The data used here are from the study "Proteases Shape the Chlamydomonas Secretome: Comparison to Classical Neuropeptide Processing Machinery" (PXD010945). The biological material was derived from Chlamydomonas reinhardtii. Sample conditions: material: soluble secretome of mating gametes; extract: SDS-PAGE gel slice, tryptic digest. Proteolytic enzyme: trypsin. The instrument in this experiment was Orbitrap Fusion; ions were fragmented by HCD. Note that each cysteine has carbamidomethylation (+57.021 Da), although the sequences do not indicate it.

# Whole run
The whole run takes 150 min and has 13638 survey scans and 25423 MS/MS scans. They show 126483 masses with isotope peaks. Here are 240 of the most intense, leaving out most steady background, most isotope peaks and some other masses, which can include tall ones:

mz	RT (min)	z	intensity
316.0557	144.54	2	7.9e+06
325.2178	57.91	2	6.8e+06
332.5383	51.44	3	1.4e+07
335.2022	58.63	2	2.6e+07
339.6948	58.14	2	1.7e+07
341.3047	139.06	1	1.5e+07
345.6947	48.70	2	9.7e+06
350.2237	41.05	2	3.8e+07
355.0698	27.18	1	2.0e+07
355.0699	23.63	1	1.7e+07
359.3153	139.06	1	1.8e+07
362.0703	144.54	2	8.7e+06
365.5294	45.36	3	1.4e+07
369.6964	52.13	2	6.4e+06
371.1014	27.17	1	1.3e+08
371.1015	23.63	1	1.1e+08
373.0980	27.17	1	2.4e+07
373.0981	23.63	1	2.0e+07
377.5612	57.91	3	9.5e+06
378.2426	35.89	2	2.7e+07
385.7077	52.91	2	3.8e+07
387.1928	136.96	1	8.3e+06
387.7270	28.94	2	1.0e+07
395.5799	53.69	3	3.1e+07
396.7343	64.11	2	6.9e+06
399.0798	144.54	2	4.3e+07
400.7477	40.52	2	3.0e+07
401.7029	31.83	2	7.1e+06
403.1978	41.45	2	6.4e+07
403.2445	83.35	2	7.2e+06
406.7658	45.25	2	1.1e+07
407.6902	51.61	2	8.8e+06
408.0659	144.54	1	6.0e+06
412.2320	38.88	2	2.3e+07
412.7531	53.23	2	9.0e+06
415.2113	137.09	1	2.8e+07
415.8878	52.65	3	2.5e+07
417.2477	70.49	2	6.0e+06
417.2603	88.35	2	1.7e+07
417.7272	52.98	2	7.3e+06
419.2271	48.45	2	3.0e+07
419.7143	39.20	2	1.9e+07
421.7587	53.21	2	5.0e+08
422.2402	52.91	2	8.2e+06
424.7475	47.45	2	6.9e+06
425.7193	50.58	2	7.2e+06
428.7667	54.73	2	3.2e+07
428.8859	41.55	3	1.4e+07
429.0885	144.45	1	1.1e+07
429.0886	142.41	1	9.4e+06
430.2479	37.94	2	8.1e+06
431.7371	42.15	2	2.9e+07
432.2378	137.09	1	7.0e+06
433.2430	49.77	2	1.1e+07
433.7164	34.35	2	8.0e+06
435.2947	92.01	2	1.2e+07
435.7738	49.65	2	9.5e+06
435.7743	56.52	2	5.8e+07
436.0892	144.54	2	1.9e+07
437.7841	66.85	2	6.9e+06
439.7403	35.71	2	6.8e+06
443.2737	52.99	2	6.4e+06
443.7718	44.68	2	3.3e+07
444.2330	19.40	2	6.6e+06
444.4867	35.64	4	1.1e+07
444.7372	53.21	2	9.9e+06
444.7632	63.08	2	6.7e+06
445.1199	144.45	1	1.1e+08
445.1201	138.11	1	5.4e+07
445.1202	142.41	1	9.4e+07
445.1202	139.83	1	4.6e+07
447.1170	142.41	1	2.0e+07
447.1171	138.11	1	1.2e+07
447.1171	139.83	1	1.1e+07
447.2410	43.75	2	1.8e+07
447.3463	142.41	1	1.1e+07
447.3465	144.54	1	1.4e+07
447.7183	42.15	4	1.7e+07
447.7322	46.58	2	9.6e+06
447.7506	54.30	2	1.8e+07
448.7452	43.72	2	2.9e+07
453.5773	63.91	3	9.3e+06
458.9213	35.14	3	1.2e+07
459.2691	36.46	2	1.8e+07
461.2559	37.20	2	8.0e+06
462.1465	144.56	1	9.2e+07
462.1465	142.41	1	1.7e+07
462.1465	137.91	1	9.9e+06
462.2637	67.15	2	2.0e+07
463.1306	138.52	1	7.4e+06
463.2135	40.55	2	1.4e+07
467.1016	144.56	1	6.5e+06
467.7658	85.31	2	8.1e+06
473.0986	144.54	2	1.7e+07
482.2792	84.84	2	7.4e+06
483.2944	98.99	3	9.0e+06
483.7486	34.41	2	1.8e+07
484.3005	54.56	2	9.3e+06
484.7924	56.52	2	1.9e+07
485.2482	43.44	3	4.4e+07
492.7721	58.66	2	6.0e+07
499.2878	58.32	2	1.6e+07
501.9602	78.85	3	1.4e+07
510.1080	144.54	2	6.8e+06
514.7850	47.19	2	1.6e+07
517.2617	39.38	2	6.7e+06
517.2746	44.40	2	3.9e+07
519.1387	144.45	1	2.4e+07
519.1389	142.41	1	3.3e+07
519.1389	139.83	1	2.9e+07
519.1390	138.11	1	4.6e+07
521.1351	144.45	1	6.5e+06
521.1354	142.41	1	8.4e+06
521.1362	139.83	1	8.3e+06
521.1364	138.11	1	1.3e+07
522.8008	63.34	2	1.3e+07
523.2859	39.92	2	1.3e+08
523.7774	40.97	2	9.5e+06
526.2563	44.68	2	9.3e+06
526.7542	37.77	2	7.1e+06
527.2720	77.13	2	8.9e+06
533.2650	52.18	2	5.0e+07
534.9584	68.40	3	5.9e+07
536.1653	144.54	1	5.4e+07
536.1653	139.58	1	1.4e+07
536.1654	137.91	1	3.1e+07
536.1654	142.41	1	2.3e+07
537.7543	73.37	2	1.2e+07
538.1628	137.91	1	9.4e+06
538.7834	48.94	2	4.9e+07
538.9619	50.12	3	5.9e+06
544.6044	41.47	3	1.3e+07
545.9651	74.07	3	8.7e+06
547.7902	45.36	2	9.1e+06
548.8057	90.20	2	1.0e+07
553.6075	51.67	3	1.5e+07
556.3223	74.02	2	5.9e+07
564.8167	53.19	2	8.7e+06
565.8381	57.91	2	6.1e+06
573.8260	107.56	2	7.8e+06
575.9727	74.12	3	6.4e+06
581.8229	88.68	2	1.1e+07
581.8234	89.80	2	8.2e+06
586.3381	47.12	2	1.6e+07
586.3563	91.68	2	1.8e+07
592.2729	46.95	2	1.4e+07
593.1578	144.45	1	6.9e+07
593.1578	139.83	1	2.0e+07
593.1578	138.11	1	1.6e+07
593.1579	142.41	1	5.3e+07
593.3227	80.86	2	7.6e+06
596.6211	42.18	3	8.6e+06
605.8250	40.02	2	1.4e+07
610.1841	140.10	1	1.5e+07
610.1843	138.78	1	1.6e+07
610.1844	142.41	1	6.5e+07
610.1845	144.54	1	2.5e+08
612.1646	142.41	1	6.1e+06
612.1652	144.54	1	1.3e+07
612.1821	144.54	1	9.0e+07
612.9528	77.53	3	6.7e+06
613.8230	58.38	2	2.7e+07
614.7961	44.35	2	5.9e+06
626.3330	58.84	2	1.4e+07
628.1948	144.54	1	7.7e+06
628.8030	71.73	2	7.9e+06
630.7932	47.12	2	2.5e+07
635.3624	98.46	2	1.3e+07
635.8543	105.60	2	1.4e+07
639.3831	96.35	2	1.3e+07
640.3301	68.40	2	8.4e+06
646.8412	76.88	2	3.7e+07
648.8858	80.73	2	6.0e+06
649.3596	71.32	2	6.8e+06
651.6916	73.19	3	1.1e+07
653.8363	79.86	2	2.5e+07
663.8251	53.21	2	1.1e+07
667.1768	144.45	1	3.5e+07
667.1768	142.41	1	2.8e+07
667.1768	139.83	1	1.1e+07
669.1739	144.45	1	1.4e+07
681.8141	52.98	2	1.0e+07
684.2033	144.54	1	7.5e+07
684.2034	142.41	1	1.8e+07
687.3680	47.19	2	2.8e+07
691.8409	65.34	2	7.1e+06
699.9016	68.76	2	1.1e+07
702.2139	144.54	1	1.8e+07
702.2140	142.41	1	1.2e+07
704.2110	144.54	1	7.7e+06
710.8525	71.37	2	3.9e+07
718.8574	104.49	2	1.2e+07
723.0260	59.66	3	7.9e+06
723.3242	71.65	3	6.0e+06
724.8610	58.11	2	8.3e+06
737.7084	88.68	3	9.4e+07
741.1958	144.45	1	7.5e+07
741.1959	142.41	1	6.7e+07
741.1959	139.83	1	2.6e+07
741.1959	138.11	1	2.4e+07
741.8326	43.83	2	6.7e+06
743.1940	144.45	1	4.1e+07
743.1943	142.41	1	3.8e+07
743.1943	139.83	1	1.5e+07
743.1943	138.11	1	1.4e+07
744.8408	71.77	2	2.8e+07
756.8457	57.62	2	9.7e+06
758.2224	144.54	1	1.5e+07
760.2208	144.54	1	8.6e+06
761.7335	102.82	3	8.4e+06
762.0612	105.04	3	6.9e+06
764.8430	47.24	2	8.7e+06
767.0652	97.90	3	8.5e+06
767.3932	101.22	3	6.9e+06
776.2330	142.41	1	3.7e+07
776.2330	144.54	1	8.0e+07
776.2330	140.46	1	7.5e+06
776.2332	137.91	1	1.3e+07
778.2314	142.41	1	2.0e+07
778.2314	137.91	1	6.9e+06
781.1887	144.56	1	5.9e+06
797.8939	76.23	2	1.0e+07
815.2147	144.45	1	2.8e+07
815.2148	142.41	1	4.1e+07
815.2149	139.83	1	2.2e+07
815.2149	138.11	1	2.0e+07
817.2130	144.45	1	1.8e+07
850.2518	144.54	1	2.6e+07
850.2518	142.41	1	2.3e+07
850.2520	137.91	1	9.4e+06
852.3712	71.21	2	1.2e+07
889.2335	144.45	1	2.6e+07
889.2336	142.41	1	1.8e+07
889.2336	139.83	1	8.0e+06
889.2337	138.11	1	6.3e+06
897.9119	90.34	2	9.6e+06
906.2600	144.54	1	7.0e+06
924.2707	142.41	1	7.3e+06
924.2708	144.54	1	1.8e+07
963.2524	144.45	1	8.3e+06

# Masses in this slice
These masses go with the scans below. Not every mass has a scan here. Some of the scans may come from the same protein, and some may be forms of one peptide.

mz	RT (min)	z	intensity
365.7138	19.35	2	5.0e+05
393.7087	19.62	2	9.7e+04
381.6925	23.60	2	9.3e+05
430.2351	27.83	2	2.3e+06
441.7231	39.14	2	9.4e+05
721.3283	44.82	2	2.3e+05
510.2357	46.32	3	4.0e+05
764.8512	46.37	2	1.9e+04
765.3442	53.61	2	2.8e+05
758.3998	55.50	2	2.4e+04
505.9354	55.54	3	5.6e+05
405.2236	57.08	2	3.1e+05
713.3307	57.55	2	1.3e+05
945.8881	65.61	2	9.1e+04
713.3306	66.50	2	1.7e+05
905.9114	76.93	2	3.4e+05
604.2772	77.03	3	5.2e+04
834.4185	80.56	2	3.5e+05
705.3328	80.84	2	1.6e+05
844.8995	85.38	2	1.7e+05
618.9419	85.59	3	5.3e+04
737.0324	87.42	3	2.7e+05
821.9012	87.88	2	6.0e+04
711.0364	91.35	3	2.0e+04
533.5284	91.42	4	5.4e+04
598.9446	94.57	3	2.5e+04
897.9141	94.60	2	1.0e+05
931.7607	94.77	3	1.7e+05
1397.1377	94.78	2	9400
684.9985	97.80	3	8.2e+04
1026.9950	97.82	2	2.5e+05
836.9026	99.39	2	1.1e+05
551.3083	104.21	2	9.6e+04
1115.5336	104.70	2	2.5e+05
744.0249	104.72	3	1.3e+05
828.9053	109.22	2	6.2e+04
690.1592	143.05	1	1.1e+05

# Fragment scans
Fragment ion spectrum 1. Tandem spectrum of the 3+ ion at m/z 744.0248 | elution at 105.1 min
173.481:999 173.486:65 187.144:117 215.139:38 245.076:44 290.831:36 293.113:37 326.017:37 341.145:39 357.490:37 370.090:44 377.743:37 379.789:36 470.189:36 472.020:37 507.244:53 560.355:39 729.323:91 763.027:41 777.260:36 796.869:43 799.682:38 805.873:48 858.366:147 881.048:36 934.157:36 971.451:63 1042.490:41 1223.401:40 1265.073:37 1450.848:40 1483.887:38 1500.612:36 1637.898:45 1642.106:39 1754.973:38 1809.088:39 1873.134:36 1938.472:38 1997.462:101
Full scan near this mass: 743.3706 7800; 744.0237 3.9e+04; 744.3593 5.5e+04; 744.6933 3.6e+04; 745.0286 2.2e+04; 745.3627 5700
What it could be: {"TIYEIPGADEVAIETCSFSK": 0.90}
Protein: Aminotransferase class I/classII large domain-containing protein (CHLRE_17g734200v5, A8IW39)
Peak annotations: 729.323 (y6); 858.366 (y7); 971.451 (y8); 1042.490 (y9); 805.873 (y15++); 215.139 (b2); 507.244 (b4); 796.869 (y15-H2O++); 187.144 (a2); 341.145 (int(PGAD)); 470.189 (int(PGADE))

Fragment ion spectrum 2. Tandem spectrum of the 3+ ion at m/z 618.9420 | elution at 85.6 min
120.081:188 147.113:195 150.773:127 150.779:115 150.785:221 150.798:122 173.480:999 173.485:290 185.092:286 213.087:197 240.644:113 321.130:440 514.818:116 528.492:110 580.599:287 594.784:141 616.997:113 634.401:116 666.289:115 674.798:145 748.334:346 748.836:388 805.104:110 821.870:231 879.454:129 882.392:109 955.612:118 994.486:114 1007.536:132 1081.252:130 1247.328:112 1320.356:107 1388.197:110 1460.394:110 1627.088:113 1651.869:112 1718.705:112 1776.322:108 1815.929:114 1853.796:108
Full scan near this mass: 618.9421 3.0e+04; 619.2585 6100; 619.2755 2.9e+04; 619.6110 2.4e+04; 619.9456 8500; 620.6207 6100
What it could be: {"DPFFCGHDNYDQLVK": 0.99}
Protein: non-specific serine/threonine protein kinase (CHLRE_14g619166v5, A0A2K3CXV1)
Peak annotations: 147.113 (y1); 879.454 (y7); 994.486 (y8); 594.784 (y10++); 674.798 (y11++); 748.334 (y12++); 821.870 (y13++); 580.599 (y14+++); 213.087 (b2); 666.289 (y11-NH3++); 185.092 (a2); 120.081 (imm(F)); 748.836 (y12++ iso1)

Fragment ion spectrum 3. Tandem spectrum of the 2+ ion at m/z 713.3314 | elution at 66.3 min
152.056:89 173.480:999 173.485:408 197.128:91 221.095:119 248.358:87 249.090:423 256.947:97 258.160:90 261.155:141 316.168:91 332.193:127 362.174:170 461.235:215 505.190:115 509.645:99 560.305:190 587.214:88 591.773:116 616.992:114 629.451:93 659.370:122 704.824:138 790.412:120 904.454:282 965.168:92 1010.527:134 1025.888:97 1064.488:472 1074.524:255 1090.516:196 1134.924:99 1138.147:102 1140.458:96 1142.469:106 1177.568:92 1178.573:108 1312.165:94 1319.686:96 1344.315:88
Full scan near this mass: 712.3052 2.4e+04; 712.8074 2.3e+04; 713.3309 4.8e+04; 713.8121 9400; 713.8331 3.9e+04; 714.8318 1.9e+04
What it could be: {"M(+15.99)TICNMVVEAGGK": 0.99}
Protein: Aconitase/3-isopropylmalate dehydratase large subunit alpha/beta/alpha domain-containing protein (CHLRE_01g004500v5, A8JG03)
Peak annotations: 261.155 (y3); 332.193 (y4); 461.235 (y5); 560.305 (y6); 659.370 (y7); 790.412 (y8); 904.454 (y9); 1064.488 (y10); 1177.568 (y11); 249.090 (b2); 362.174 (b3); 221.095 (a2); 505.190 (int(CNMV)); 1178.573 (y11 iso1)

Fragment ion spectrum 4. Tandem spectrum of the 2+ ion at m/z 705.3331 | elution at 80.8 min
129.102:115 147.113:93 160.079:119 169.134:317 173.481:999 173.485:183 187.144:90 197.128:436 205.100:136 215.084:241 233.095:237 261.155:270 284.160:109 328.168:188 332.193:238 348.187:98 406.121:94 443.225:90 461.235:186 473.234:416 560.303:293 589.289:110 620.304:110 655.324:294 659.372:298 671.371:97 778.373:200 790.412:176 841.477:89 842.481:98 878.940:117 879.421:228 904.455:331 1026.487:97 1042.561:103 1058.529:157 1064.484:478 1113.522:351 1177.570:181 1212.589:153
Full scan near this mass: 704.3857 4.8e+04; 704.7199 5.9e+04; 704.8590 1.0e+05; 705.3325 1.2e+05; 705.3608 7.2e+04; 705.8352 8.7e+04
Against scan 3, the neutral mass is about 16.00 Da lighter. The peaks in common include scan 3's y4, y5, y6, y7, y8, y9, y10 and y11. Shifted by that mass: scan 3's b2 to 233.095.
What it could be: {"MTICNMVVEAGGK": 0.99}
Protein: Aconitase/3-isopropylmalate dehydratase large subunit alpha/beta/alpha domain-containing protein (CHLRE_01g004500v5, A8JG03)
Peak annotations: 147.113 (y1); 261.155 (y3); 332.193 (y4); 461.235 (y5); 560.303 (y6); 659.372 (y7); 790.412 (y8); 904.455 (y9); 1064.484 (y10); 1177.570 (y11); 589.289 (y11++); 233.095 (b2); 129.102 (y1-H2O); 443.225 (y5-H2O); 215.084 (b2-H2O); 328.168 (b3-H2O); 205.100 (a2); 406.121 (int(CNM))
Apparently also in the isolation window: VPVSFTGTFPDGGK/2 at m/z 704.86, with 197.128 (b2); 473.234 (y5); 620.304 (y6); 778.373 (y8); 879.421 (y9); 1026.487 (y10); 1113.522 (y11); 1212.589 (y12)

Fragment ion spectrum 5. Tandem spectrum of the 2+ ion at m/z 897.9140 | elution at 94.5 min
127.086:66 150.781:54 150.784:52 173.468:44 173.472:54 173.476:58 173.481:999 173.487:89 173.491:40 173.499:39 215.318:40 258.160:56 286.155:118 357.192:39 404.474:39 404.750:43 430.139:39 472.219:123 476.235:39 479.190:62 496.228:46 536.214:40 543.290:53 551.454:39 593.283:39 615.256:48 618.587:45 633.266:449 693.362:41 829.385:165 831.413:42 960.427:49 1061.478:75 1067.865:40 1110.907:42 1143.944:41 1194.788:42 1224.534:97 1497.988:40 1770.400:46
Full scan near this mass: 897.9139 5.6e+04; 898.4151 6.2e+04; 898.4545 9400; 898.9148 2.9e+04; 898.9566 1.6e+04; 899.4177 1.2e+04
What it could be: {"VWADVYTMPVPGCDGK": 0.99}
Protein: Aconitase/3-isopropylmalate dehydratase large subunit alpha/beta/alpha domain-containing protein (CHLRE_01g004500v5, A8JG03)
Peak annotations: 479.190 (y4); 536.214 (y5); 633.266 (y6); 829.385 (y8); 960.427 (y9); 1061.478 (y10); 1224.534 (y11); 286.155 (b2); 357.192 (b3); 472.219 (b4); 615.256 (y6-H2O); 258.160 (a2); 430.139 (int(PGCD))

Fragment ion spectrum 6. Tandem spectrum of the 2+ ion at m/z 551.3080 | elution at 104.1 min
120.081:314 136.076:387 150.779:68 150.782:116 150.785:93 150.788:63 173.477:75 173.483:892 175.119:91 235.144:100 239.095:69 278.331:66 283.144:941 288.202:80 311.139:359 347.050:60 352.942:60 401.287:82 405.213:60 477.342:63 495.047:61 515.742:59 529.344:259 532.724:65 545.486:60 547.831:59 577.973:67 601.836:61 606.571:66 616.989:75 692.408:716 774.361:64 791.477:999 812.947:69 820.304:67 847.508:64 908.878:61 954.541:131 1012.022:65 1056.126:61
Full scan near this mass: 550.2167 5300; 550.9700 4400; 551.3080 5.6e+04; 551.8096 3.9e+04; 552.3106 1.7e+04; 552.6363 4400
What it could be: {"FYVYQLLR": 0.99}
Protein: non-specific serine/threonine protein kinase (CHLRE_14g619166v5, A0A2K3CXV1)
Peak annotations: 175.119 (y1); 288.202 (y2); 401.287 (y3); 529.344 (y4); 692.408 (y5); 791.477 (y6); 954.541 (y7); 311.139 (b2); 283.144 (a2); 405.213 (int(YQL)); 120.081 (imm(F)); 136.076 (imm(Y))

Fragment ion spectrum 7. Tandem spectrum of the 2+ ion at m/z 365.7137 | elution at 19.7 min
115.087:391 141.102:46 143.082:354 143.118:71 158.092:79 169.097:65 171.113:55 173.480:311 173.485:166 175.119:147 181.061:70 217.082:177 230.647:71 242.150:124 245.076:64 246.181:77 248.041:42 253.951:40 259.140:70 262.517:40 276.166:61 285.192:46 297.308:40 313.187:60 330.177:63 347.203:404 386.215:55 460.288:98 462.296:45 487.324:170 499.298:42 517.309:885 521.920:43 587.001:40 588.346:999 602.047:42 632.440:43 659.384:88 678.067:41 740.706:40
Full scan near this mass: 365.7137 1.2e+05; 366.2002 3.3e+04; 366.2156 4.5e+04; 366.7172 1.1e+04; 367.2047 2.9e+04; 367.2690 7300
What it could be: {"AAAGLATR": 0.99}
Protein: Aminotransferase class I/classII large domain-containing protein (CHLRE_17g734200v5, A8IW39)
Peak annotations: 175.119 (y1); 276.166 (y2); 347.203 (y3); 460.288 (y4); 230.647 (y4++); 517.309 (y5); 588.346 (y6); 659.384 (y7); 143.082 (b2); 158.092 (y1-NH3); 259.140 (y2-NH3); 330.177 (y3-NH3); 499.298 (y5-H2O); 115.087 (a2); 143.118 (int(GL-CO)); 171.113 (int(GL)); 242.150 (int(AGL)); 313.187 (int(AAGL))

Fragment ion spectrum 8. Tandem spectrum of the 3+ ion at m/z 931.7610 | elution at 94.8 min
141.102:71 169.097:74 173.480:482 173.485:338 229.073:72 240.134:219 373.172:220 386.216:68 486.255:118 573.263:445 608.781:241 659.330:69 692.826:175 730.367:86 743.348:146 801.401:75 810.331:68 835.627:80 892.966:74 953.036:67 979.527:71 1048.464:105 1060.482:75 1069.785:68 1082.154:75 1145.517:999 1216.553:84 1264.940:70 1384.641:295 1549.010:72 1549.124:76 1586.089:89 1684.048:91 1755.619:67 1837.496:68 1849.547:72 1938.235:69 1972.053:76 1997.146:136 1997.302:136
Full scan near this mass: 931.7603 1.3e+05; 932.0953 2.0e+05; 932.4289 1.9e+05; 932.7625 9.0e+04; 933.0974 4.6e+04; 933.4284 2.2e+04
What it could be: {"TAAEIFEESGCITPAAPSCAACLGGPR": 0.90}
Protein: Aconitase/3-isopropylmalate dehydratase large subunit alpha/beta/alpha domain-containing protein (CHLRE_01g004500v5, A8JG03)
Peak annotations: 386.216 (y4); 659.330 (y6); 730.367 (y7); 801.401 (y8); 1048.464 (y10); 1145.517 (y11); 573.263 (y11++); 1216.553 (y12); 608.781 (y12++); 1384.641 (y14); 692.826 (y14++); 743.348 (y15++); 373.172 (b4); 486.255 (b5); 141.102 (int(PA-CO)); 169.097 (int(PA)); 240.134 (int(PAA))

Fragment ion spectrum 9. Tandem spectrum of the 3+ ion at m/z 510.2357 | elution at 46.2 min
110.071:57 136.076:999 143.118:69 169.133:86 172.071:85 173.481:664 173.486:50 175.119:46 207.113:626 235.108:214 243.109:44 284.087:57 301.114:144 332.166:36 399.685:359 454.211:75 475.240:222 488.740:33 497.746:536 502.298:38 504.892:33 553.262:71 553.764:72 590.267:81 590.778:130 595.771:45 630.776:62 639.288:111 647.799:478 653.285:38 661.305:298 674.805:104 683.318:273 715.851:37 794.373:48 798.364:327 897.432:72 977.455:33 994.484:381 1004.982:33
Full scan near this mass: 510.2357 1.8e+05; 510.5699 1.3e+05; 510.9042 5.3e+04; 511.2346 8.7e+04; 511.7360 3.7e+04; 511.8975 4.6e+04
What it could be: {"YANGEPVHADWNR": 0.99}
Protein: Aminotransferase class I/classII large domain-containing protein (CHLRE_17g734200v5, A8IW39)
Peak annotations: 175.119 (y1); 475.240 (y3); 590.267 (y4); 661.305 (y5); 798.364 (y6); 399.685 (y6++); 897.432 (y7); 994.484 (y8); 497.746 (y8++); 590.778 (y10++); 647.799 (y11++); 683.318 (y12++); 235.108 (b2); 977.455 (y8-NH3); 488.740 (y8-H2O++); 553.262 (y9-H2O++); 639.288 (y11-NH3++); 674.805 (y12-NH3++); 207.113 (a2); 172.071 (int(NG)); 243.109 (int(ANG)); 301.114 (int(NGE)); 110.071 (imm(H)); 136.076 (imm(Y)); 553.764 (y9-H2O++ iso1)

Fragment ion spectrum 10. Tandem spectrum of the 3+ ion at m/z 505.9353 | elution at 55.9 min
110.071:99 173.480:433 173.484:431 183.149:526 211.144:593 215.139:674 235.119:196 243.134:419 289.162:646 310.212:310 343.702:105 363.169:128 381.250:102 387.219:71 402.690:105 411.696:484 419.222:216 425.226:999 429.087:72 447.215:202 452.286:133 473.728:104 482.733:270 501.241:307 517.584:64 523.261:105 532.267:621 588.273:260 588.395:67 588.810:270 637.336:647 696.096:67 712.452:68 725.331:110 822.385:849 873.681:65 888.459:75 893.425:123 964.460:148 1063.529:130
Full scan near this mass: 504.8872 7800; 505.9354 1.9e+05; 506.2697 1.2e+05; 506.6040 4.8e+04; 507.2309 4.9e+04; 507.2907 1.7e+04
What it could be: {"LEPLVAAPHSPDNR": 0.99}
Protein: Aconitase/3-isopropylmalate dehydratase large subunit alpha/beta/alpha domain-containing protein (CHLRE_01g004500v5, A8JG03)
Peak annotations: 289.162 (y2); 501.241 (y4); 588.273 (y5); 725.331 (y6); 363.169 (y6++); 822.385 (y7); 411.696 (y7++); 893.425 (y8); 447.215 (y8++); 964.460 (y9); 482.733 (y9++); 1063.529 (y10); 532.267 (y10++); 588.810 (y11++); 637.336 (y12++); 425.226 (y12+++); 243.134 (b2); 402.690 (y7-H2O++); 473.728 (y9-H2O++); 523.261 (y10-H2O++); 215.139 (a2); 183.149 (int(PL-CO)); 211.144 (int(PL)); 235.119 (int(PH)); 310.212 (int(PLV)); 381.250 (int(PLVA)); 452.286 (int(PLVAA)); 110.071 (imm(H))

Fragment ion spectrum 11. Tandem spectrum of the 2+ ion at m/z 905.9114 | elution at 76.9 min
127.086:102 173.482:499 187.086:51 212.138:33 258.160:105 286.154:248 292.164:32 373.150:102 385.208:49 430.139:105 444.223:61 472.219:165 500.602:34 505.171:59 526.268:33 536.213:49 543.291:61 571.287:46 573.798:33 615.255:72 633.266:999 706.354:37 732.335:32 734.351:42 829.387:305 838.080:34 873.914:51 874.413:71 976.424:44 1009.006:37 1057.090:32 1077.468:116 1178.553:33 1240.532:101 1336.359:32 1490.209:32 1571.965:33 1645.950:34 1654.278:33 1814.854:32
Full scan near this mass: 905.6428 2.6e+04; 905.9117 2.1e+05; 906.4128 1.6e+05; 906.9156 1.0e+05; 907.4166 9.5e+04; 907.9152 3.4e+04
Relative to scan 5, the neutral mass is about 15.99 Da heavier. Recurring here: that scan's b2, b4, y5, y6 and y8. Moved by the same mass: that scan's y9 to 976.424, y10 to 1077.468, y11 to 1240.532.
What it could be: {"VWADVYTM(+15.99)PVPGCDGK": 0.99}
Protein: Aconitase/3-isopropylmalate dehydratase large subunit alpha/beta/alpha domain-containing protein (CHLRE_01g004500v5, A8JG03)
Peak annotations: 536.213 (y5); 633.266 (y6); 732.335 (y7); 829.387 (y8); 976.424 (y9); 1077.468 (y10); 1240.532 (y11); 286.154 (b2); 472.219 (b4); 571.287 (b5); 734.351 (b6); 1178.553 (b10); 615.255 (y6-H2O); 258.160 (a2); 444.223 (a4); 543.291 (a5); 706.354 (a6); 873.914 (precursor-CH4SO++); 373.150 (int(WAD)); 430.139 (int(PGCD)); 874.413 (precursor-CH4SO++ iso1)

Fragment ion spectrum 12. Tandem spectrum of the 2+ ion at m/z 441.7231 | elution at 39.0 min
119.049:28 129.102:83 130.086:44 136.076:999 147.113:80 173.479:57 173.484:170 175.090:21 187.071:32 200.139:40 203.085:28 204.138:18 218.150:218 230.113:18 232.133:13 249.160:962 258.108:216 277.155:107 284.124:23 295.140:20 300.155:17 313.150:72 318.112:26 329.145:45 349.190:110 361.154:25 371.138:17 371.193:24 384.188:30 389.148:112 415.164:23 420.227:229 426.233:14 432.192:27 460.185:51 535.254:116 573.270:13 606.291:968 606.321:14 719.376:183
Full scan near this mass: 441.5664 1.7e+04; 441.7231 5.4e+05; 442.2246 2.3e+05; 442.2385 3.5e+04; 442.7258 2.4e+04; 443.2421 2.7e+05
What it could be: {"YIADAMAK": 0.99}
Protein: Aminotransferase class I/classII large domain-containing protein (CHLRE_17g734200v5, A8IW39)
Peak annotations: 147.113 (y1); 218.150 (y2); 349.190 (y3); 420.227 (y4); 535.254 (y5); 606.291 (y6); 719.376 (y7); 277.155 (b2); 129.102 (y1-H2O); 130.086 (y1-NH3); 200.139 (y2-H2O); 249.160 (a2); 175.090 (int(AM-CO)); 187.071 (int(AD)); 203.085 (int(AM)); 258.108 (int(ADA)); 300.155 (int(IAD)); 318.112 (int(DAM)); 371.193 (int(IADA)); 389.148 (int(ADAM)); 136.076 (imm(Y))

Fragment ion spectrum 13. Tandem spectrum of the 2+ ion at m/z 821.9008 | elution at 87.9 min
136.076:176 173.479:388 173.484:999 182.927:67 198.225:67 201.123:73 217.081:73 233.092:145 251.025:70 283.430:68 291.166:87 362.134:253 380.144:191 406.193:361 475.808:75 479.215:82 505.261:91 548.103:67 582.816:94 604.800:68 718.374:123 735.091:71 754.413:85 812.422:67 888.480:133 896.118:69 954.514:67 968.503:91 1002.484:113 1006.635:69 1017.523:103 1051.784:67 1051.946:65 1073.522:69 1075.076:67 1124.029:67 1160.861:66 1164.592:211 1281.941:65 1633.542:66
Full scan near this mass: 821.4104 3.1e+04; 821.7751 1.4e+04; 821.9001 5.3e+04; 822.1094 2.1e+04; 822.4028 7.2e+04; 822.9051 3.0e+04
What it could be: {"YSEVFEGINVVN(+0.98)GSK": 0.99}
Protein: non-specific serine/threonine protein kinase (CHLRE_14g619166v5, A0A2K3CXV1)
Peak annotations: 291.166 (y3); 406.193 (y4); 505.261 (y5); 718.374 (y7); 888.480 (y9); 1017.523 (y10); 1164.592 (y11); 380.144 (b3); 479.215 (b4); 233.092 (b2-H2O); 362.134 (b3-H2O); 136.076 (imm(Y))

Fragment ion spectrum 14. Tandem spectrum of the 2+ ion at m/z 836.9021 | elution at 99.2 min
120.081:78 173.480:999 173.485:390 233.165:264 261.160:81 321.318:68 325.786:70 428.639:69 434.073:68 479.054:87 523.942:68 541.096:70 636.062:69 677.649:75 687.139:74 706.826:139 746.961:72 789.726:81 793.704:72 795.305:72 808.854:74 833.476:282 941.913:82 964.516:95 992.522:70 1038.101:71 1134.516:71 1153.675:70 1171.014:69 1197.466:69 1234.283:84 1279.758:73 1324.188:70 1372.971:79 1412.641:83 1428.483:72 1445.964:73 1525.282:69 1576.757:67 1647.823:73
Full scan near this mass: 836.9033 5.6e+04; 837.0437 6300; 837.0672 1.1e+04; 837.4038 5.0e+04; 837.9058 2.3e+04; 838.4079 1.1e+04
What it could be: {"FIM(+15.99)DGEMPEYLLAK": 0.60}
Protein: Aconitase/3-isopropylmalate dehydratase large subunit alpha/beta/alpha domain-containing protein (CHLRE_01g004500v5, A8JG03), if the peptide is right
Peak annotations: 833.476 (y7); 964.516 (y8); 1412.641 (y12); 706.826 (y12++); 261.160 (b2); 233.165 (a2); 120.081 (imm(F))

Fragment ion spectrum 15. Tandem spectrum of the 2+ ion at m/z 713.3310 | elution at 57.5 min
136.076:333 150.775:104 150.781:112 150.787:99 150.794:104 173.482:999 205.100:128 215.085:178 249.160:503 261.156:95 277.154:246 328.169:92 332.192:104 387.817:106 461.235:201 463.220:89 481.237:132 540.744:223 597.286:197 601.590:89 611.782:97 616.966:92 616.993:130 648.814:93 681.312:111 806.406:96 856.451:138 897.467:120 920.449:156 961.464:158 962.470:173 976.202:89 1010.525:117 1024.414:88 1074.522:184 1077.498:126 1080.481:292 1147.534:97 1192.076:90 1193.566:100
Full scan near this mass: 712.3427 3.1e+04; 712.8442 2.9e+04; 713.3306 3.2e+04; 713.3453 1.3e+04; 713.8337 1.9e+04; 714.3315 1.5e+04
The same precursor as scan 3, but 9 min earlier. A modification may sit on another residue here, which would move the fragments between the two sites. Recurring here: that scan's y3, y4 and y5.
What it could be: {"MTICNM(+15.99)VVEAGGK": 0.99}
Protein: Aconitase/3-isopropylmalate dehydratase large subunit alpha/beta/alpha domain-containing protein (CHLRE_01g004500v5, A8JG03)
Peak annotations: 261.156 (y3); 332.192 (y4); 461.235 (y5); 806.406 (y8); 920.449 (y9); 1080.481 (y10); 540.744 (y10++); 1193.566 (y11); 597.286 (y11++); 856.451 (y9-CH4SO); 215.085 (b2-H2O); 328.169 (b3-H2O); 205.100 (a2)

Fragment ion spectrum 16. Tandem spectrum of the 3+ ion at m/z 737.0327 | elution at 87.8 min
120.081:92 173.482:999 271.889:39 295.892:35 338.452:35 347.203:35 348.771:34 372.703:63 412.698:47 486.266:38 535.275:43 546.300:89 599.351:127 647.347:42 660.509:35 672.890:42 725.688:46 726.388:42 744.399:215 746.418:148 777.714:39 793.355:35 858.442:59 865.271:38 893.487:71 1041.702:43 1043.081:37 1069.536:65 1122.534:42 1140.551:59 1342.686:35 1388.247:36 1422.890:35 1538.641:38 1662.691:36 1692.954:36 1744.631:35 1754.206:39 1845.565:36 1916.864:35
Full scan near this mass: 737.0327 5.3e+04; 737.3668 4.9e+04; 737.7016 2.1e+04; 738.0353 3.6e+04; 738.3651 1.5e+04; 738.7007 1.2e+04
What it could be: {"RTDIIFFCSPNNPTGAAATR": 0.99}
Protein: Aminotransferase class I/classII large domain-containing protein (CHLRE_17g734200v5, A8IW39)
Peak annotations: 347.203 (y3); 546.300 (y6); 647.347 (y7); 744.399 (y8); 372.703 (y8++); 858.442 (y9); 1069.536 (y11); 535.275 (y11++); 486.266 (b4); 599.351 (b5); 746.418 (b6); 893.487 (b7); 1140.551 (b9); 726.388 (y8-H2O); 1122.534 (b9-H2O); 120.081 (imm(F))

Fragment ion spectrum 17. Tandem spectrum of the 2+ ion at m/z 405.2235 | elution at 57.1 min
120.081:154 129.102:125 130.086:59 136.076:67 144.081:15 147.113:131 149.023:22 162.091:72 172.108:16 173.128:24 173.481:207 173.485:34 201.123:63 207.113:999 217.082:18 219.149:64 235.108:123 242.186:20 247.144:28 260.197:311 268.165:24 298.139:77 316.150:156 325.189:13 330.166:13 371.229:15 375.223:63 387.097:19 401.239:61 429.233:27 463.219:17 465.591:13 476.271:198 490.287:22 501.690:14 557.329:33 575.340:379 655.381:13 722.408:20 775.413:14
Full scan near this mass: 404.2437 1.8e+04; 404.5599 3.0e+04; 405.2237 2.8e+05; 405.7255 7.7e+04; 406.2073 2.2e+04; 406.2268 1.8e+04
What it could be: {"SFVTDIK": 0.99}
Protein: ATP-dependent Clp protease ATP-binding subunit CLPT4, chloroplastic (CLPT4, A8J353)
Peak annotations: 147.113 (y1); 260.197 (y2); 375.223 (y3); 476.271 (y4); 575.340 (y5); 722.408 (y6); 235.108 (b2); 129.102 (y1-H2O); 130.086 (y1-NH3); 242.186 (y2-H2O); 557.329 (y5-H2O); 207.113 (a2); 173.128 (int(VT-CO)); 201.123 (int(VT)); 217.082 (int(TD)); 219.149 (int(FV-CO)); 247.144 (int(FV)); 298.139 (int(VTD-H2O)); 316.150 (int(VTD)); 330.166 (int(TDI)); 429.233 (int(VTDI)); 463.219 (int(FVTD)); 120.081 (imm(F))

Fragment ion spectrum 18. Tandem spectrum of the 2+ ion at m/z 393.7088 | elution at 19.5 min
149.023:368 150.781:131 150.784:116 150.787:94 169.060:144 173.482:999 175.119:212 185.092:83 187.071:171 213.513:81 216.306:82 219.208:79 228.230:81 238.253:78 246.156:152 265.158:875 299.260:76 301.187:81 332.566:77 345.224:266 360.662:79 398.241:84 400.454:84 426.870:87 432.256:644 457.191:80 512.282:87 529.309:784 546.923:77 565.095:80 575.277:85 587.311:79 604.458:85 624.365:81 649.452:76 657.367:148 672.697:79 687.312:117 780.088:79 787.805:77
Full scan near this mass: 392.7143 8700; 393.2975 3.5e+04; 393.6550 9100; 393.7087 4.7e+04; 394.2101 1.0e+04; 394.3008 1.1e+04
What it could be: {"EGAPSVAR": 0.99}
Protein: non-specific serine/threonine protein kinase (CHLRE_14g619166v5, A0A2K3CXV1)
Peak annotations: 175.119 (y1); 246.156 (y2); 345.224 (y3); 432.256 (y4); 529.309 (y5); 265.158 (y5++); 657.367 (y7); 187.071 (b2); 512.282 (y5-NH3); 169.060 (b2-H2O); 185.092 (int(PS))

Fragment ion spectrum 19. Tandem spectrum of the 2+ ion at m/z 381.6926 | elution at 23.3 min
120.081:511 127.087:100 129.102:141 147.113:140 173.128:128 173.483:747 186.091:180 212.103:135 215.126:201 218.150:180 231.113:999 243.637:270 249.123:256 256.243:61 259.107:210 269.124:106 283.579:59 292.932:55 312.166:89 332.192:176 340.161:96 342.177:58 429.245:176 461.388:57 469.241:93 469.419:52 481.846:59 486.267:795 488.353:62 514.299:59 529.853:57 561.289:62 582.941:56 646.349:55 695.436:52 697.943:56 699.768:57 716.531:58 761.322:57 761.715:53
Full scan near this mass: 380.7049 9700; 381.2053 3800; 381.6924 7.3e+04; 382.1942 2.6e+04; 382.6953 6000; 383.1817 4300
What it could be: {"EFGPNAK": 0.98}
Protein: Aconitase/3-isopropylmalate dehydratase large subunit alpha/beta/alpha domain-containing protein (CHLRE_01g004500v5, A8JG03)
Peak annotations: 147.113 (y1); 218.150 (y2); 332.192 (y3); 429.245 (y4); 215.126 (y4++); 486.267 (y5); 243.637 (y5++); 129.102 (y1-H2O); 469.241 (y5-NH3); 259.107 (b2-H2O); 249.123 (a2); 212.103 (int(PN)); 269.124 (int(GPN)); 340.161 (int(GPNA)); 120.081 (imm(F))

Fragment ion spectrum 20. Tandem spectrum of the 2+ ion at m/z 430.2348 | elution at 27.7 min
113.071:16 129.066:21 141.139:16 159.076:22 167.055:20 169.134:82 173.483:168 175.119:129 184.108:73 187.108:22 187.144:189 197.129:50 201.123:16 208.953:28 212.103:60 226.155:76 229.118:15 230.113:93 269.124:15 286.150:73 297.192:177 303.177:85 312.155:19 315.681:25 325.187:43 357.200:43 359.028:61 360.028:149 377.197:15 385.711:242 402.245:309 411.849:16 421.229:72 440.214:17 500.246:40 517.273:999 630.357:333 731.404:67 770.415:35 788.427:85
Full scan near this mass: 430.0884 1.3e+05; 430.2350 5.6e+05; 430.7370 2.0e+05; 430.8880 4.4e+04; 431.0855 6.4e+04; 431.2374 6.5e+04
What it could be: {"AGTIDVQR": 0.99}
Protein: Aminotransferase class I/classII large domain-containing protein (CHLRE_17g734200v5, A8IW39)
Peak annotations: 175.119 (y1); 303.177 (y2); 402.245 (y3); 517.273 (y4); 630.357 (y5); 315.681 (y5++); 731.404 (y6); 788.427 (y7); 129.066 (b2); 230.113 (b3); 286.150 (y2-NH3); 500.246 (y4-NH3); 357.200 (y6-H2O++); 770.415 (y7-H2O); 385.711 (y7-H2O++); 212.103 (b3-H2O); 325.187 (b4-H2O); 440.214 (b5-H2O); 421.229 (precursor-H2O++); 159.076 (int(GT)); 201.123 (int(ID-CO)); 229.118 (int(ID))

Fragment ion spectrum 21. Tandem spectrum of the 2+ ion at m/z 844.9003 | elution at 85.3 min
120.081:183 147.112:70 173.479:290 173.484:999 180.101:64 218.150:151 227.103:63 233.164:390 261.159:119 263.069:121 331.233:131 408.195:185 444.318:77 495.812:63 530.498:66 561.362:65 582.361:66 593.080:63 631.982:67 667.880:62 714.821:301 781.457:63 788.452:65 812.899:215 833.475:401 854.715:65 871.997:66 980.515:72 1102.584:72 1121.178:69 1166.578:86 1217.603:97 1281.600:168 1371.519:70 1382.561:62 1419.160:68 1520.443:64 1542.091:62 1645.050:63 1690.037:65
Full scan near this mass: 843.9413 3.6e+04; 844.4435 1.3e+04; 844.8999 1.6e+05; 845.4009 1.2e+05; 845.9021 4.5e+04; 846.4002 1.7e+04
What it could be: {"FIM(+15.99)DGEM(+15.99)PEYLLAK": 0.99}
Protein: Aconitase/3-isopropylmalate dehydratase large subunit alpha/beta/alpha domain-containing protein (CHLRE_01g004500v5, A8JG03)
Peak annotations: 147.112 (y1); 218.150 (y2); 331.233 (y3); 444.318 (y4); 833.475 (y7); 980.515 (y8); 1166.578 (y10); 1281.600 (y11); 714.821 (y12++); 261.159 (b2); 408.195 (b3); 1102.584 (y10-CH4SO); 1217.603 (y11-CH4SO); 233.164 (a2); 812.899 (precursor-CH4SO++); 227.103 (int(PE)); 263.069 (int(M(+15.99)D)); 120.081 (imm(F))

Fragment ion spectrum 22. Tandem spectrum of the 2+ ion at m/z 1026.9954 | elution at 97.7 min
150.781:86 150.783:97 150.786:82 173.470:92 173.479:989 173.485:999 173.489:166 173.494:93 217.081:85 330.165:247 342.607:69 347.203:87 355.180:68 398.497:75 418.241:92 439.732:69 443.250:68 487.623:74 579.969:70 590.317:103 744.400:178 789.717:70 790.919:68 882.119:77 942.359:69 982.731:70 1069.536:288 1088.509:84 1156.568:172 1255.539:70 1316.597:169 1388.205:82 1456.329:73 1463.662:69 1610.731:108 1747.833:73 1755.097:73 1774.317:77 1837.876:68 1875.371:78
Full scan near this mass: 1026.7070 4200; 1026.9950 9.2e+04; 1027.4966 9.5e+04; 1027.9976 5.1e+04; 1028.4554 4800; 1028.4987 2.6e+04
Against scan 16, this peptide measures about 156.10 Da lighter. Shared peaks include that scan's y3, y8 and y11. Moved by the same mass: that scan's b4 to 330.165 (b3 here), b5 to 443.250 (b4 here), b6 to 590.317 (b5 here).
What it could be: {"TDIIFFCSPNNPTGAAATR": 0.99}
Protein: Aminotransferase class I/classII large domain-containing protein (CHLRE_17g734200v5, A8IW39)
Peak annotations: 347.203 (y3); 418.241 (y4); 744.400 (y8); 1069.536 (y11); 1156.568 (y12); 1316.597 (y13); 1463.662 (y14); 1610.731 (y15); 217.081 (b2); 330.165 (b3); 443.250 (b4); 590.317 (b5)

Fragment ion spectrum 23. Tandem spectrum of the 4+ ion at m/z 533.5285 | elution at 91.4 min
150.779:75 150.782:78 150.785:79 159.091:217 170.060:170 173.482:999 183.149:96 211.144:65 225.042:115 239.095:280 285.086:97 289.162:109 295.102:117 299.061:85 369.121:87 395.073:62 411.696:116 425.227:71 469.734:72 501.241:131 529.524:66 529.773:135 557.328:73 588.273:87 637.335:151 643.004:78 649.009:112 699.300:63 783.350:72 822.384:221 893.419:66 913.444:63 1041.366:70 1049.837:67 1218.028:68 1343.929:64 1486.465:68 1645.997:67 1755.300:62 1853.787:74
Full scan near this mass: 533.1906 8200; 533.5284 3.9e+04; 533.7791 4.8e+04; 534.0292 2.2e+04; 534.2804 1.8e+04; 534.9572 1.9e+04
Against scan 10, the neutral mass is about 615.30 Da heavier. The peaks in common include scan 10's y2, y4, y5, y7, y7++, y8, y12++ and y12+++.
What it could be: {"WDVSKLEPLVAAPHSPDNR": 0.90}
Protein: Aconitase/3-isopropylmalate dehydratase large subunit alpha/beta/alpha domain-containing protein (CHLRE_01g004500v5, A8JG03)
Peak annotations: 289.162 (y2); 501.241 (y4); 588.273 (y5); 822.384 (y7); 411.696 (y7++); 893.419 (y8); 637.335 (y12++); 425.227 (y12+++); 649.009 (y18+++); 469.734 (b8-NH3++); 159.091 (imm(W))

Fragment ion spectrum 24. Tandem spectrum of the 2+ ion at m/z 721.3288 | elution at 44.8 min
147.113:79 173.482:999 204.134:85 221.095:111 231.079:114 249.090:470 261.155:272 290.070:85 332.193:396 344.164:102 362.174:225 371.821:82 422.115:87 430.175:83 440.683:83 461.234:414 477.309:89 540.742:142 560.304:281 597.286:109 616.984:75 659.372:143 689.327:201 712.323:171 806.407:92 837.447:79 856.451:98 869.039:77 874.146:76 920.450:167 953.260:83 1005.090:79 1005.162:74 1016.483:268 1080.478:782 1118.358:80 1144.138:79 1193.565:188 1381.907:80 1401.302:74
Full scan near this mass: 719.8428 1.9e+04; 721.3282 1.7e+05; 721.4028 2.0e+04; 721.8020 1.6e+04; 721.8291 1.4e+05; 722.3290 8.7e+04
Against scan 3, the neutral mass is about 15.99 Da heavier. Shared peaks include scan 3's b2, b3, y3, y4, y5, y6 and y7. Shifted by that mass: that scan's y8 to 806.407, y9 to 920.450, y10 to 1080.478, y11 to 1193.565.
What it could be: {"M(+15.99)TICNM(+15.99)VVEAGGK": 0.99}
Protein: Aconitase/3-isopropylmalate dehydratase large subunit alpha/beta/alpha domain-containing protein (CHLRE_01g004500v5, A8JG03)
Peak annotations: 147.113 (y1); 204.134 (y2); 261.155 (y3); 332.193 (y4); 461.234 (y5); 560.304 (y6); 659.372 (y7); 806.407 (y8); 920.450 (y9); 1080.478 (y10); 540.742 (y10++); 1193.565 (y11); 597.286 (y11++); 249.090 (b2); 362.174 (b3); 856.451 (y9-CH4SO); 1016.483 (y10-CH4SO); 231.079 (b2-H2O); 344.164 (b3-H2O); 221.095 (a2); 689.327 (precursor-CH4SO++); 712.323 (precursor-H2O++); 422.115 (int(CNM(+15.99)))

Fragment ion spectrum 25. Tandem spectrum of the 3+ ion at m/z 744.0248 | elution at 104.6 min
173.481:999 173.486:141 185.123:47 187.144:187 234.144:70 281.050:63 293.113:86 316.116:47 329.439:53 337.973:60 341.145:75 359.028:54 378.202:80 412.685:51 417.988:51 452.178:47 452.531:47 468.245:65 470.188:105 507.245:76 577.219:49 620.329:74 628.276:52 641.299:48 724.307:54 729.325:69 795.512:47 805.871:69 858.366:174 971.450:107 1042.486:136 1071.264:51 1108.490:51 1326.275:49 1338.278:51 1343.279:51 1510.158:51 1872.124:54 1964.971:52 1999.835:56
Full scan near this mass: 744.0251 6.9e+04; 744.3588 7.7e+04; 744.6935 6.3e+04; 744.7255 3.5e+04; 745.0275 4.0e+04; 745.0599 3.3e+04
The same precursor as scan 1 and at about the same time. Shared peaks include scan 1's b4, y6, y7, y8, y9 and y15++.
What it could be: {"TIYEIPGADEVAIETCSFSK": 0.99}
Protein: Aminotransferase class I/classII large domain-containing protein (CHLRE_17g734200v5, A8IW39)
Peak annotations: 234.144 (y2); 468.245 (y4); 628.276 (y5); 729.325 (y6); 858.366 (y7); 971.450 (y8); 1042.486 (y9); 805.871 (y15++); 378.202 (b3); 507.245 (b4); 620.329 (b5); 187.144 (a2); 316.116 (int(ADE)); 341.145 (int(PGAD)); 470.188 (int(PGADE))

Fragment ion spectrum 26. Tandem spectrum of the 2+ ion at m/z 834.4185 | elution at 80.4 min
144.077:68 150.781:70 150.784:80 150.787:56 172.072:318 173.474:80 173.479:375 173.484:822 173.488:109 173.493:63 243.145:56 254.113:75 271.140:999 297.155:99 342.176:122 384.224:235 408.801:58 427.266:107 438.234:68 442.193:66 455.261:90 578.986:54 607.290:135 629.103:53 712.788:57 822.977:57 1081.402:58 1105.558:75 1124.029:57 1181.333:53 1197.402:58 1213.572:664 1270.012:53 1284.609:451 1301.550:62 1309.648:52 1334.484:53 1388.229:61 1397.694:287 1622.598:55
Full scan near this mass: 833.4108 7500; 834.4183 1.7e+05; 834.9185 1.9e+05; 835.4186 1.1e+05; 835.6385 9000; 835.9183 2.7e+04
What it could be: {"NGVIAPDQTTFDYVK": 0.90}
Protein: Aconitase/3-isopropylmalate dehydratase large subunit alpha/beta/alpha domain-containing protein (CHLRE_01g004500v5, A8JG03)
Peak annotations: 1213.572 (y10); 607.290 (y10++); 1284.609 (y11); 1397.694 (y12); 172.072 (b2); 271.140 (b3); 384.224 (b4); 455.261 (b5); 254.113 (b3-NH3); 438.234 (b5-NH3); 144.077 (a2); 243.145 (a3); 427.266 (a5); 442.193 (int(PDQT))

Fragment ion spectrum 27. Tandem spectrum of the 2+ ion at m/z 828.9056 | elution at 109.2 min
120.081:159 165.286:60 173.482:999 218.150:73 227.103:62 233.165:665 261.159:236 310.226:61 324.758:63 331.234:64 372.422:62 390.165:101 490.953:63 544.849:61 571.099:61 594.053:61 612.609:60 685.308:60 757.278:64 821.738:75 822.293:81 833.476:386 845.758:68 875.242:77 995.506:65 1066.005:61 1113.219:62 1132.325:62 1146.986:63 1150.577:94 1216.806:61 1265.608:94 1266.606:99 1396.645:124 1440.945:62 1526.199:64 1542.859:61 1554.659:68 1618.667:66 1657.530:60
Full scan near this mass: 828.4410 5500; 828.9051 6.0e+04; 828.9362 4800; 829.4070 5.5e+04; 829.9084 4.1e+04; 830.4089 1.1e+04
Compared with scan 21, this peptide measures about 31.99 Da lighter. Recurring here: scan 21's b2, y2, y3 and y7.
What it could be: {"FIMDGEMPEYLLAK": 0.90}
Protein: Aconitase/3-isopropylmalate dehydratase large subunit alpha/beta/alpha domain-containing protein (CHLRE_01g004500v5, A8JG03)
Peak annotations: 218.150 (y2); 331.234 (y3); 833.476 (y7); 1150.577 (y10); 1265.608 (y11); 1396.645 (y12); 261.159 (b2); 233.165 (a2); 390.165 (int(PEY)); 120.081 (imm(F)); 1266.606 (y11 iso1)

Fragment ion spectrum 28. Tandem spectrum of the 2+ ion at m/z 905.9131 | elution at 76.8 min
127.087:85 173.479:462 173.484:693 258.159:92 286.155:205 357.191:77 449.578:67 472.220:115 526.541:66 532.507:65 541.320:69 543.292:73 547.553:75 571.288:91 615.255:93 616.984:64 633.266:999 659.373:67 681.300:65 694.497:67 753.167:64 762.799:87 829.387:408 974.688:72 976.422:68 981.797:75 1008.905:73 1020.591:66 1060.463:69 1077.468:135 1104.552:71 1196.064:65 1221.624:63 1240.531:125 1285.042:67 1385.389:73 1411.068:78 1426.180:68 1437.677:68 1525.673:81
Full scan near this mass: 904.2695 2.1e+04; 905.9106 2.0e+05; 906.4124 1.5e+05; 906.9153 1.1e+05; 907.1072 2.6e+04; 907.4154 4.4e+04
Same precursor as scan 11 and at about the same time. The peaks in common include that scan's b2, b4, b5, y6, y8, y9, y10 and y11.
What it could be: {"VWADVYTM(+15.99)PVPGCDGK": 0.99}
Protein: Aconitase/3-isopropylmalate dehydratase large subunit alpha/beta/alpha domain-containing protein (CHLRE_01g004500v5, A8JG03)
Peak annotations: 633.266 (y6); 829.387 (y8); 976.422 (y9); 1077.468 (y10); 1240.531 (y11); 1525.673 (y14); 286.155 (b2); 357.191 (b3); 472.220 (b4); 571.288 (b5); 615.255 (y6-H2O); 258.159 (a2); 543.292 (a5)

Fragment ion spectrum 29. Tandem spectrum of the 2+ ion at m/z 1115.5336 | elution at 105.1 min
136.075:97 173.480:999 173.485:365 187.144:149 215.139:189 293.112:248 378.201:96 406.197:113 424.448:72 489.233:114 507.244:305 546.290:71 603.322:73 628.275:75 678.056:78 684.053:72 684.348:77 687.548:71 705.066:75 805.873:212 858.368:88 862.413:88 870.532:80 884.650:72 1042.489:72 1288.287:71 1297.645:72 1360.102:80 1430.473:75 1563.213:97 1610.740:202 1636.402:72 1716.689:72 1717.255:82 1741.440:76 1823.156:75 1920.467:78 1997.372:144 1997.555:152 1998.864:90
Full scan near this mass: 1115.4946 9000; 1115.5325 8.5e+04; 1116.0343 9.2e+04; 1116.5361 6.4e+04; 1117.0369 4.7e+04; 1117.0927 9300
The same neutral mass as scan 1, in a different charge state and at about the same time. Recurring here: scan 1's b2, b4, y7, y9 and y15++.
What it could be: {"TIYEIPGADEVAIETCSFSK": 0.90}
Protein: Aminotransferase class I/classII large domain-containing protein (CHLRE_17g734200v5, A8IW39)
Peak annotations: 628.275 (y5); 858.368 (y7); 1042.489 (y9); 1610.740 (y15); 805.873 (y15++); 862.413 (y16++); 215.139 (b2); 378.201 (b3); 507.244 (b4); 489.233 (b4-H2O); 187.144 (a2); 406.197 (int(IYE)); 136.075 (imm(Y))

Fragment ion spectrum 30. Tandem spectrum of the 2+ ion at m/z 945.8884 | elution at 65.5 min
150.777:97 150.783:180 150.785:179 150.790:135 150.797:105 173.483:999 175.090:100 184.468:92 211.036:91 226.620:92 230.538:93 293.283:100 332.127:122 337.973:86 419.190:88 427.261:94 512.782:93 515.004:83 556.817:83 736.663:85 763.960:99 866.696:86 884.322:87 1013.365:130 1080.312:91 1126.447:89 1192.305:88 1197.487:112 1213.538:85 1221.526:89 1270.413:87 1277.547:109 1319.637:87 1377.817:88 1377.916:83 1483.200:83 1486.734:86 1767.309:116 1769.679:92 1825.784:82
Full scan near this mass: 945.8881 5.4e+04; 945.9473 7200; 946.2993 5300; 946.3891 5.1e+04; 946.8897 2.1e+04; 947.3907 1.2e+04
What it could be: {"AMEFAGSAIEGM(+15.99)NM(+15.99)DER": 0.90}
Protein: Aconitase/3-isopropylmalate dehydratase large subunit alpha/beta/alpha domain-containing protein (CHLRE_01g004500v5, A8JG03)
Peak annotations: 419.190 (y3); 884.322 (y7); 1013.365 (y8); 1126.447 (y9); 1197.487 (y10); 332.127 (b3); 1277.547 (y12-CH4SO); 175.090 (a2)

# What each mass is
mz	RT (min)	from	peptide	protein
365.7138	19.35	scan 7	AAAGLATR	Aminotransferase class I/classII large domain-containing protein (A8IW39)
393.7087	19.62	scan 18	EGAPSVAR	non-specific serine/threonine protein kinase (A0A2K3CXV1)
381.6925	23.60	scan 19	EFGPNAK	Aconitase/3-isopropylmalate dehydratase large subunit alpha/beta/alpha domain-containing protein (A8JG03)
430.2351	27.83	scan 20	AGTIDVQR	Aminotransferase class I/classII large domain-containing protein (A8IW39)
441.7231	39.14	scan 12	YIADAMAK	Aminotransferase class I/classII large domain-containing protein (A8IW39)
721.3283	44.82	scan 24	M(+15.99)TICNM(+15.99)VVEAGGK	Aconitase/3-isopropylmalate dehydratase large subunit alpha/beta/alpha domain-containing protein (A8JG03)
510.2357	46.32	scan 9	YANGEPVHADWNR	Aminotransferase class I/classII large domain-containing protein (A8IW39)
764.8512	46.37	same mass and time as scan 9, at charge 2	YANGEPVHADWNR	Aminotransferase class I/classII large domain-containing protein (A8IW39)
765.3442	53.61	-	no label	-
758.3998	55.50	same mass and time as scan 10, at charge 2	LEPLVAAPHSPDNR	Aconitase/3-isopropylmalate dehydratase large subunit alpha/beta/alpha domain-containing protein (A8JG03)
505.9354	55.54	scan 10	LEPLVAAPHSPDNR	Aconitase/3-isopropylmalate dehydratase large subunit alpha/beta/alpha domain-containing protein (A8JG03)
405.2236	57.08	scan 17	SFVTDIK	CLPT4
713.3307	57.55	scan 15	MTICNM(+15.99)VVEAGGK	Aconitase/3-isopropylmalate dehydratase large subunit alpha/beta/alpha domain-containing protein (A8JG03)
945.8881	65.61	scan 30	AMEFAGSAIEGM(+15.99)NM(+15.99)DER	Aconitase/3-isopropylmalate dehydratase large subunit alpha/beta/alpha domain-containing protein (A8JG03)
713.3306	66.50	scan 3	M(+15.99)TICNMVVEAGGK	Aconitase/3-isopropylmalate dehydratase large subunit alpha/beta/alpha domain-containing protein (A8JG03)
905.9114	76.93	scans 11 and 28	VWADVYTM(+15.99)PVPGCDGK	Aconitase/3-isopropylmalate dehydratase large subunit alpha/beta/alpha domain-containing protein (A8JG03)
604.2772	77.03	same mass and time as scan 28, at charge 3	VWADVYTM(+15.99)PVPGCDGK	Aconitase/3-isopropylmalate dehydratase large subunit alpha/beta/alpha domain-containing protein (A8JG03)
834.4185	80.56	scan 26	NGVIAPDQTTFDYVK	Aconitase/3-isopropylmalate dehydratase large subunit alpha/beta/alpha domain-containing protein (A8JG03)
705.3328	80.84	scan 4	MTICNMVVEAGGK	Aconitase/3-isopropylmalate dehydratase large subunit alpha/beta/alpha domain-containing protein (A8JG03)
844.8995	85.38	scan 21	FIM(+15.99)DGEM(+15.99)PEYLLAK	Aconitase/3-isopropylmalate dehydratase large subunit alpha/beta/alpha domain-containing protein (A8JG03)
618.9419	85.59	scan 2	DPFFCGHDNYDQLVK	non-specific serine/threonine protein kinase (A0A2K3CXV1)
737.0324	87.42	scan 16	RTDIIFFCSPNNPTGAAATR	Aminotransferase class I/classII large domain-containing protein (A8IW39)
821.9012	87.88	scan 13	YSEVFEGINVVN(+0.98)GSK	non-specific serine/threonine protein kinase (A0A2K3CXV1)
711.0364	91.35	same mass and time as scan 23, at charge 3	WDVSKLEPLVAAPHSPDNR	Aconitase/3-isopropylmalate dehydratase large subunit alpha/beta/alpha domain-containing protein (A8JG03)
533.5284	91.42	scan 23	WDVSKLEPLVAAPHSPDNR	Aconitase/3-isopropylmalate dehydratase large subunit alpha/beta/alpha domain-containing protein (A8JG03)
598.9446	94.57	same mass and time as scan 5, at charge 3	VWADVYTMPVPGCDGK	Aconitase/3-isopropylmalate dehydratase large subunit alpha/beta/alpha domain-containing protein (A8JG03)
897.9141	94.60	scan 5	VWADVYTMPVPGCDGK	Aconitase/3-isopropylmalate dehydratase large subunit alpha/beta/alpha domain-containing protein (A8JG03)
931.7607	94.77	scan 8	TAAEIFEESGCITPAAPSCAACLGGPR	Aconitase/3-isopropylmalate dehydratase large subunit alpha/beta/alpha domain-containing protein (A8JG03)
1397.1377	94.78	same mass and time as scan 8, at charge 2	TAAEIFEESGCITPAAPSCAACLGGPR	Aconitase/3-isopropylmalate dehydratase large subunit alpha/beta/alpha domain-containing protein (A8JG03)
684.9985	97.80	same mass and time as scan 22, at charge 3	TDIIFFCSPNNPTGAAATR	Aminotransferase class I/classII large domain-containing protein (A8IW39)
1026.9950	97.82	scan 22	TDIIFFCSPNNPTGAAATR	Aminotransferase class I/classII large domain-containing protein (A8IW39)
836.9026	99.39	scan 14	FIM(+15.99)DGEMPEYLLAK (uncertain)	Aconitase/3-isopropylmalate dehydratase large subunit alpha/beta/alpha domain-containing protein (A8JG03), if the peptide is right
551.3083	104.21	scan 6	FYVYQLLR	non-specific serine/threonine protein kinase (A0A2K3CXV1)
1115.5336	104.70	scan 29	TIYEIPGADEVAIETCSFSK	Aminotransferase class I/classII large domain-containing protein (A8IW39)
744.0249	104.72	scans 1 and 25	TIYEIPGADEVAIETCSFSK	Aminotransferase class I/classII large domain-containing protein (A8IW39)
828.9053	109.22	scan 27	FIMDGEMPEYLLAK	Aconitase/3-isopropylmalate dehydratase large subunit alpha/beta/alpha domain-containing protein (A8JG03)
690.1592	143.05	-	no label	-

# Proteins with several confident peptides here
- Scans 1, 7, 9, 12, 16, 20, 22, 25 and 29: 7 peptides of Aminotransferase class I/classII large domain-containing protein (CHLRE_17g734200v5, A8IW39). These scans cover residues 32-39, 86-101, 209-228, 263-282 and 302-314 of its 441 residues.
- Scans 2, 6, 13 and 18: 4 peptides of non-specific serine/threonine protein kinase (CHLRE_14g619166v5, A0A2K3CXV1). These scans cover residues 13-20, 60-74, 145-152 and 203-217 of its 322 residues.
- Scans 3, 4, 5, 8, 10, 11, 15, 19, 21, 23, 24, 26, 27, 28 and 30: 9 peptides of Aconitase/3-isopropylmalate dehydratase large subunit alpha/beta/alpha domain-containing protein (CHLRE_01g004500v5, A8JG03). These scans cover residues 92-98, 218-231, 250-294, 318-336 and 390-432 of its 487 residues. Scan 14 may belong here too.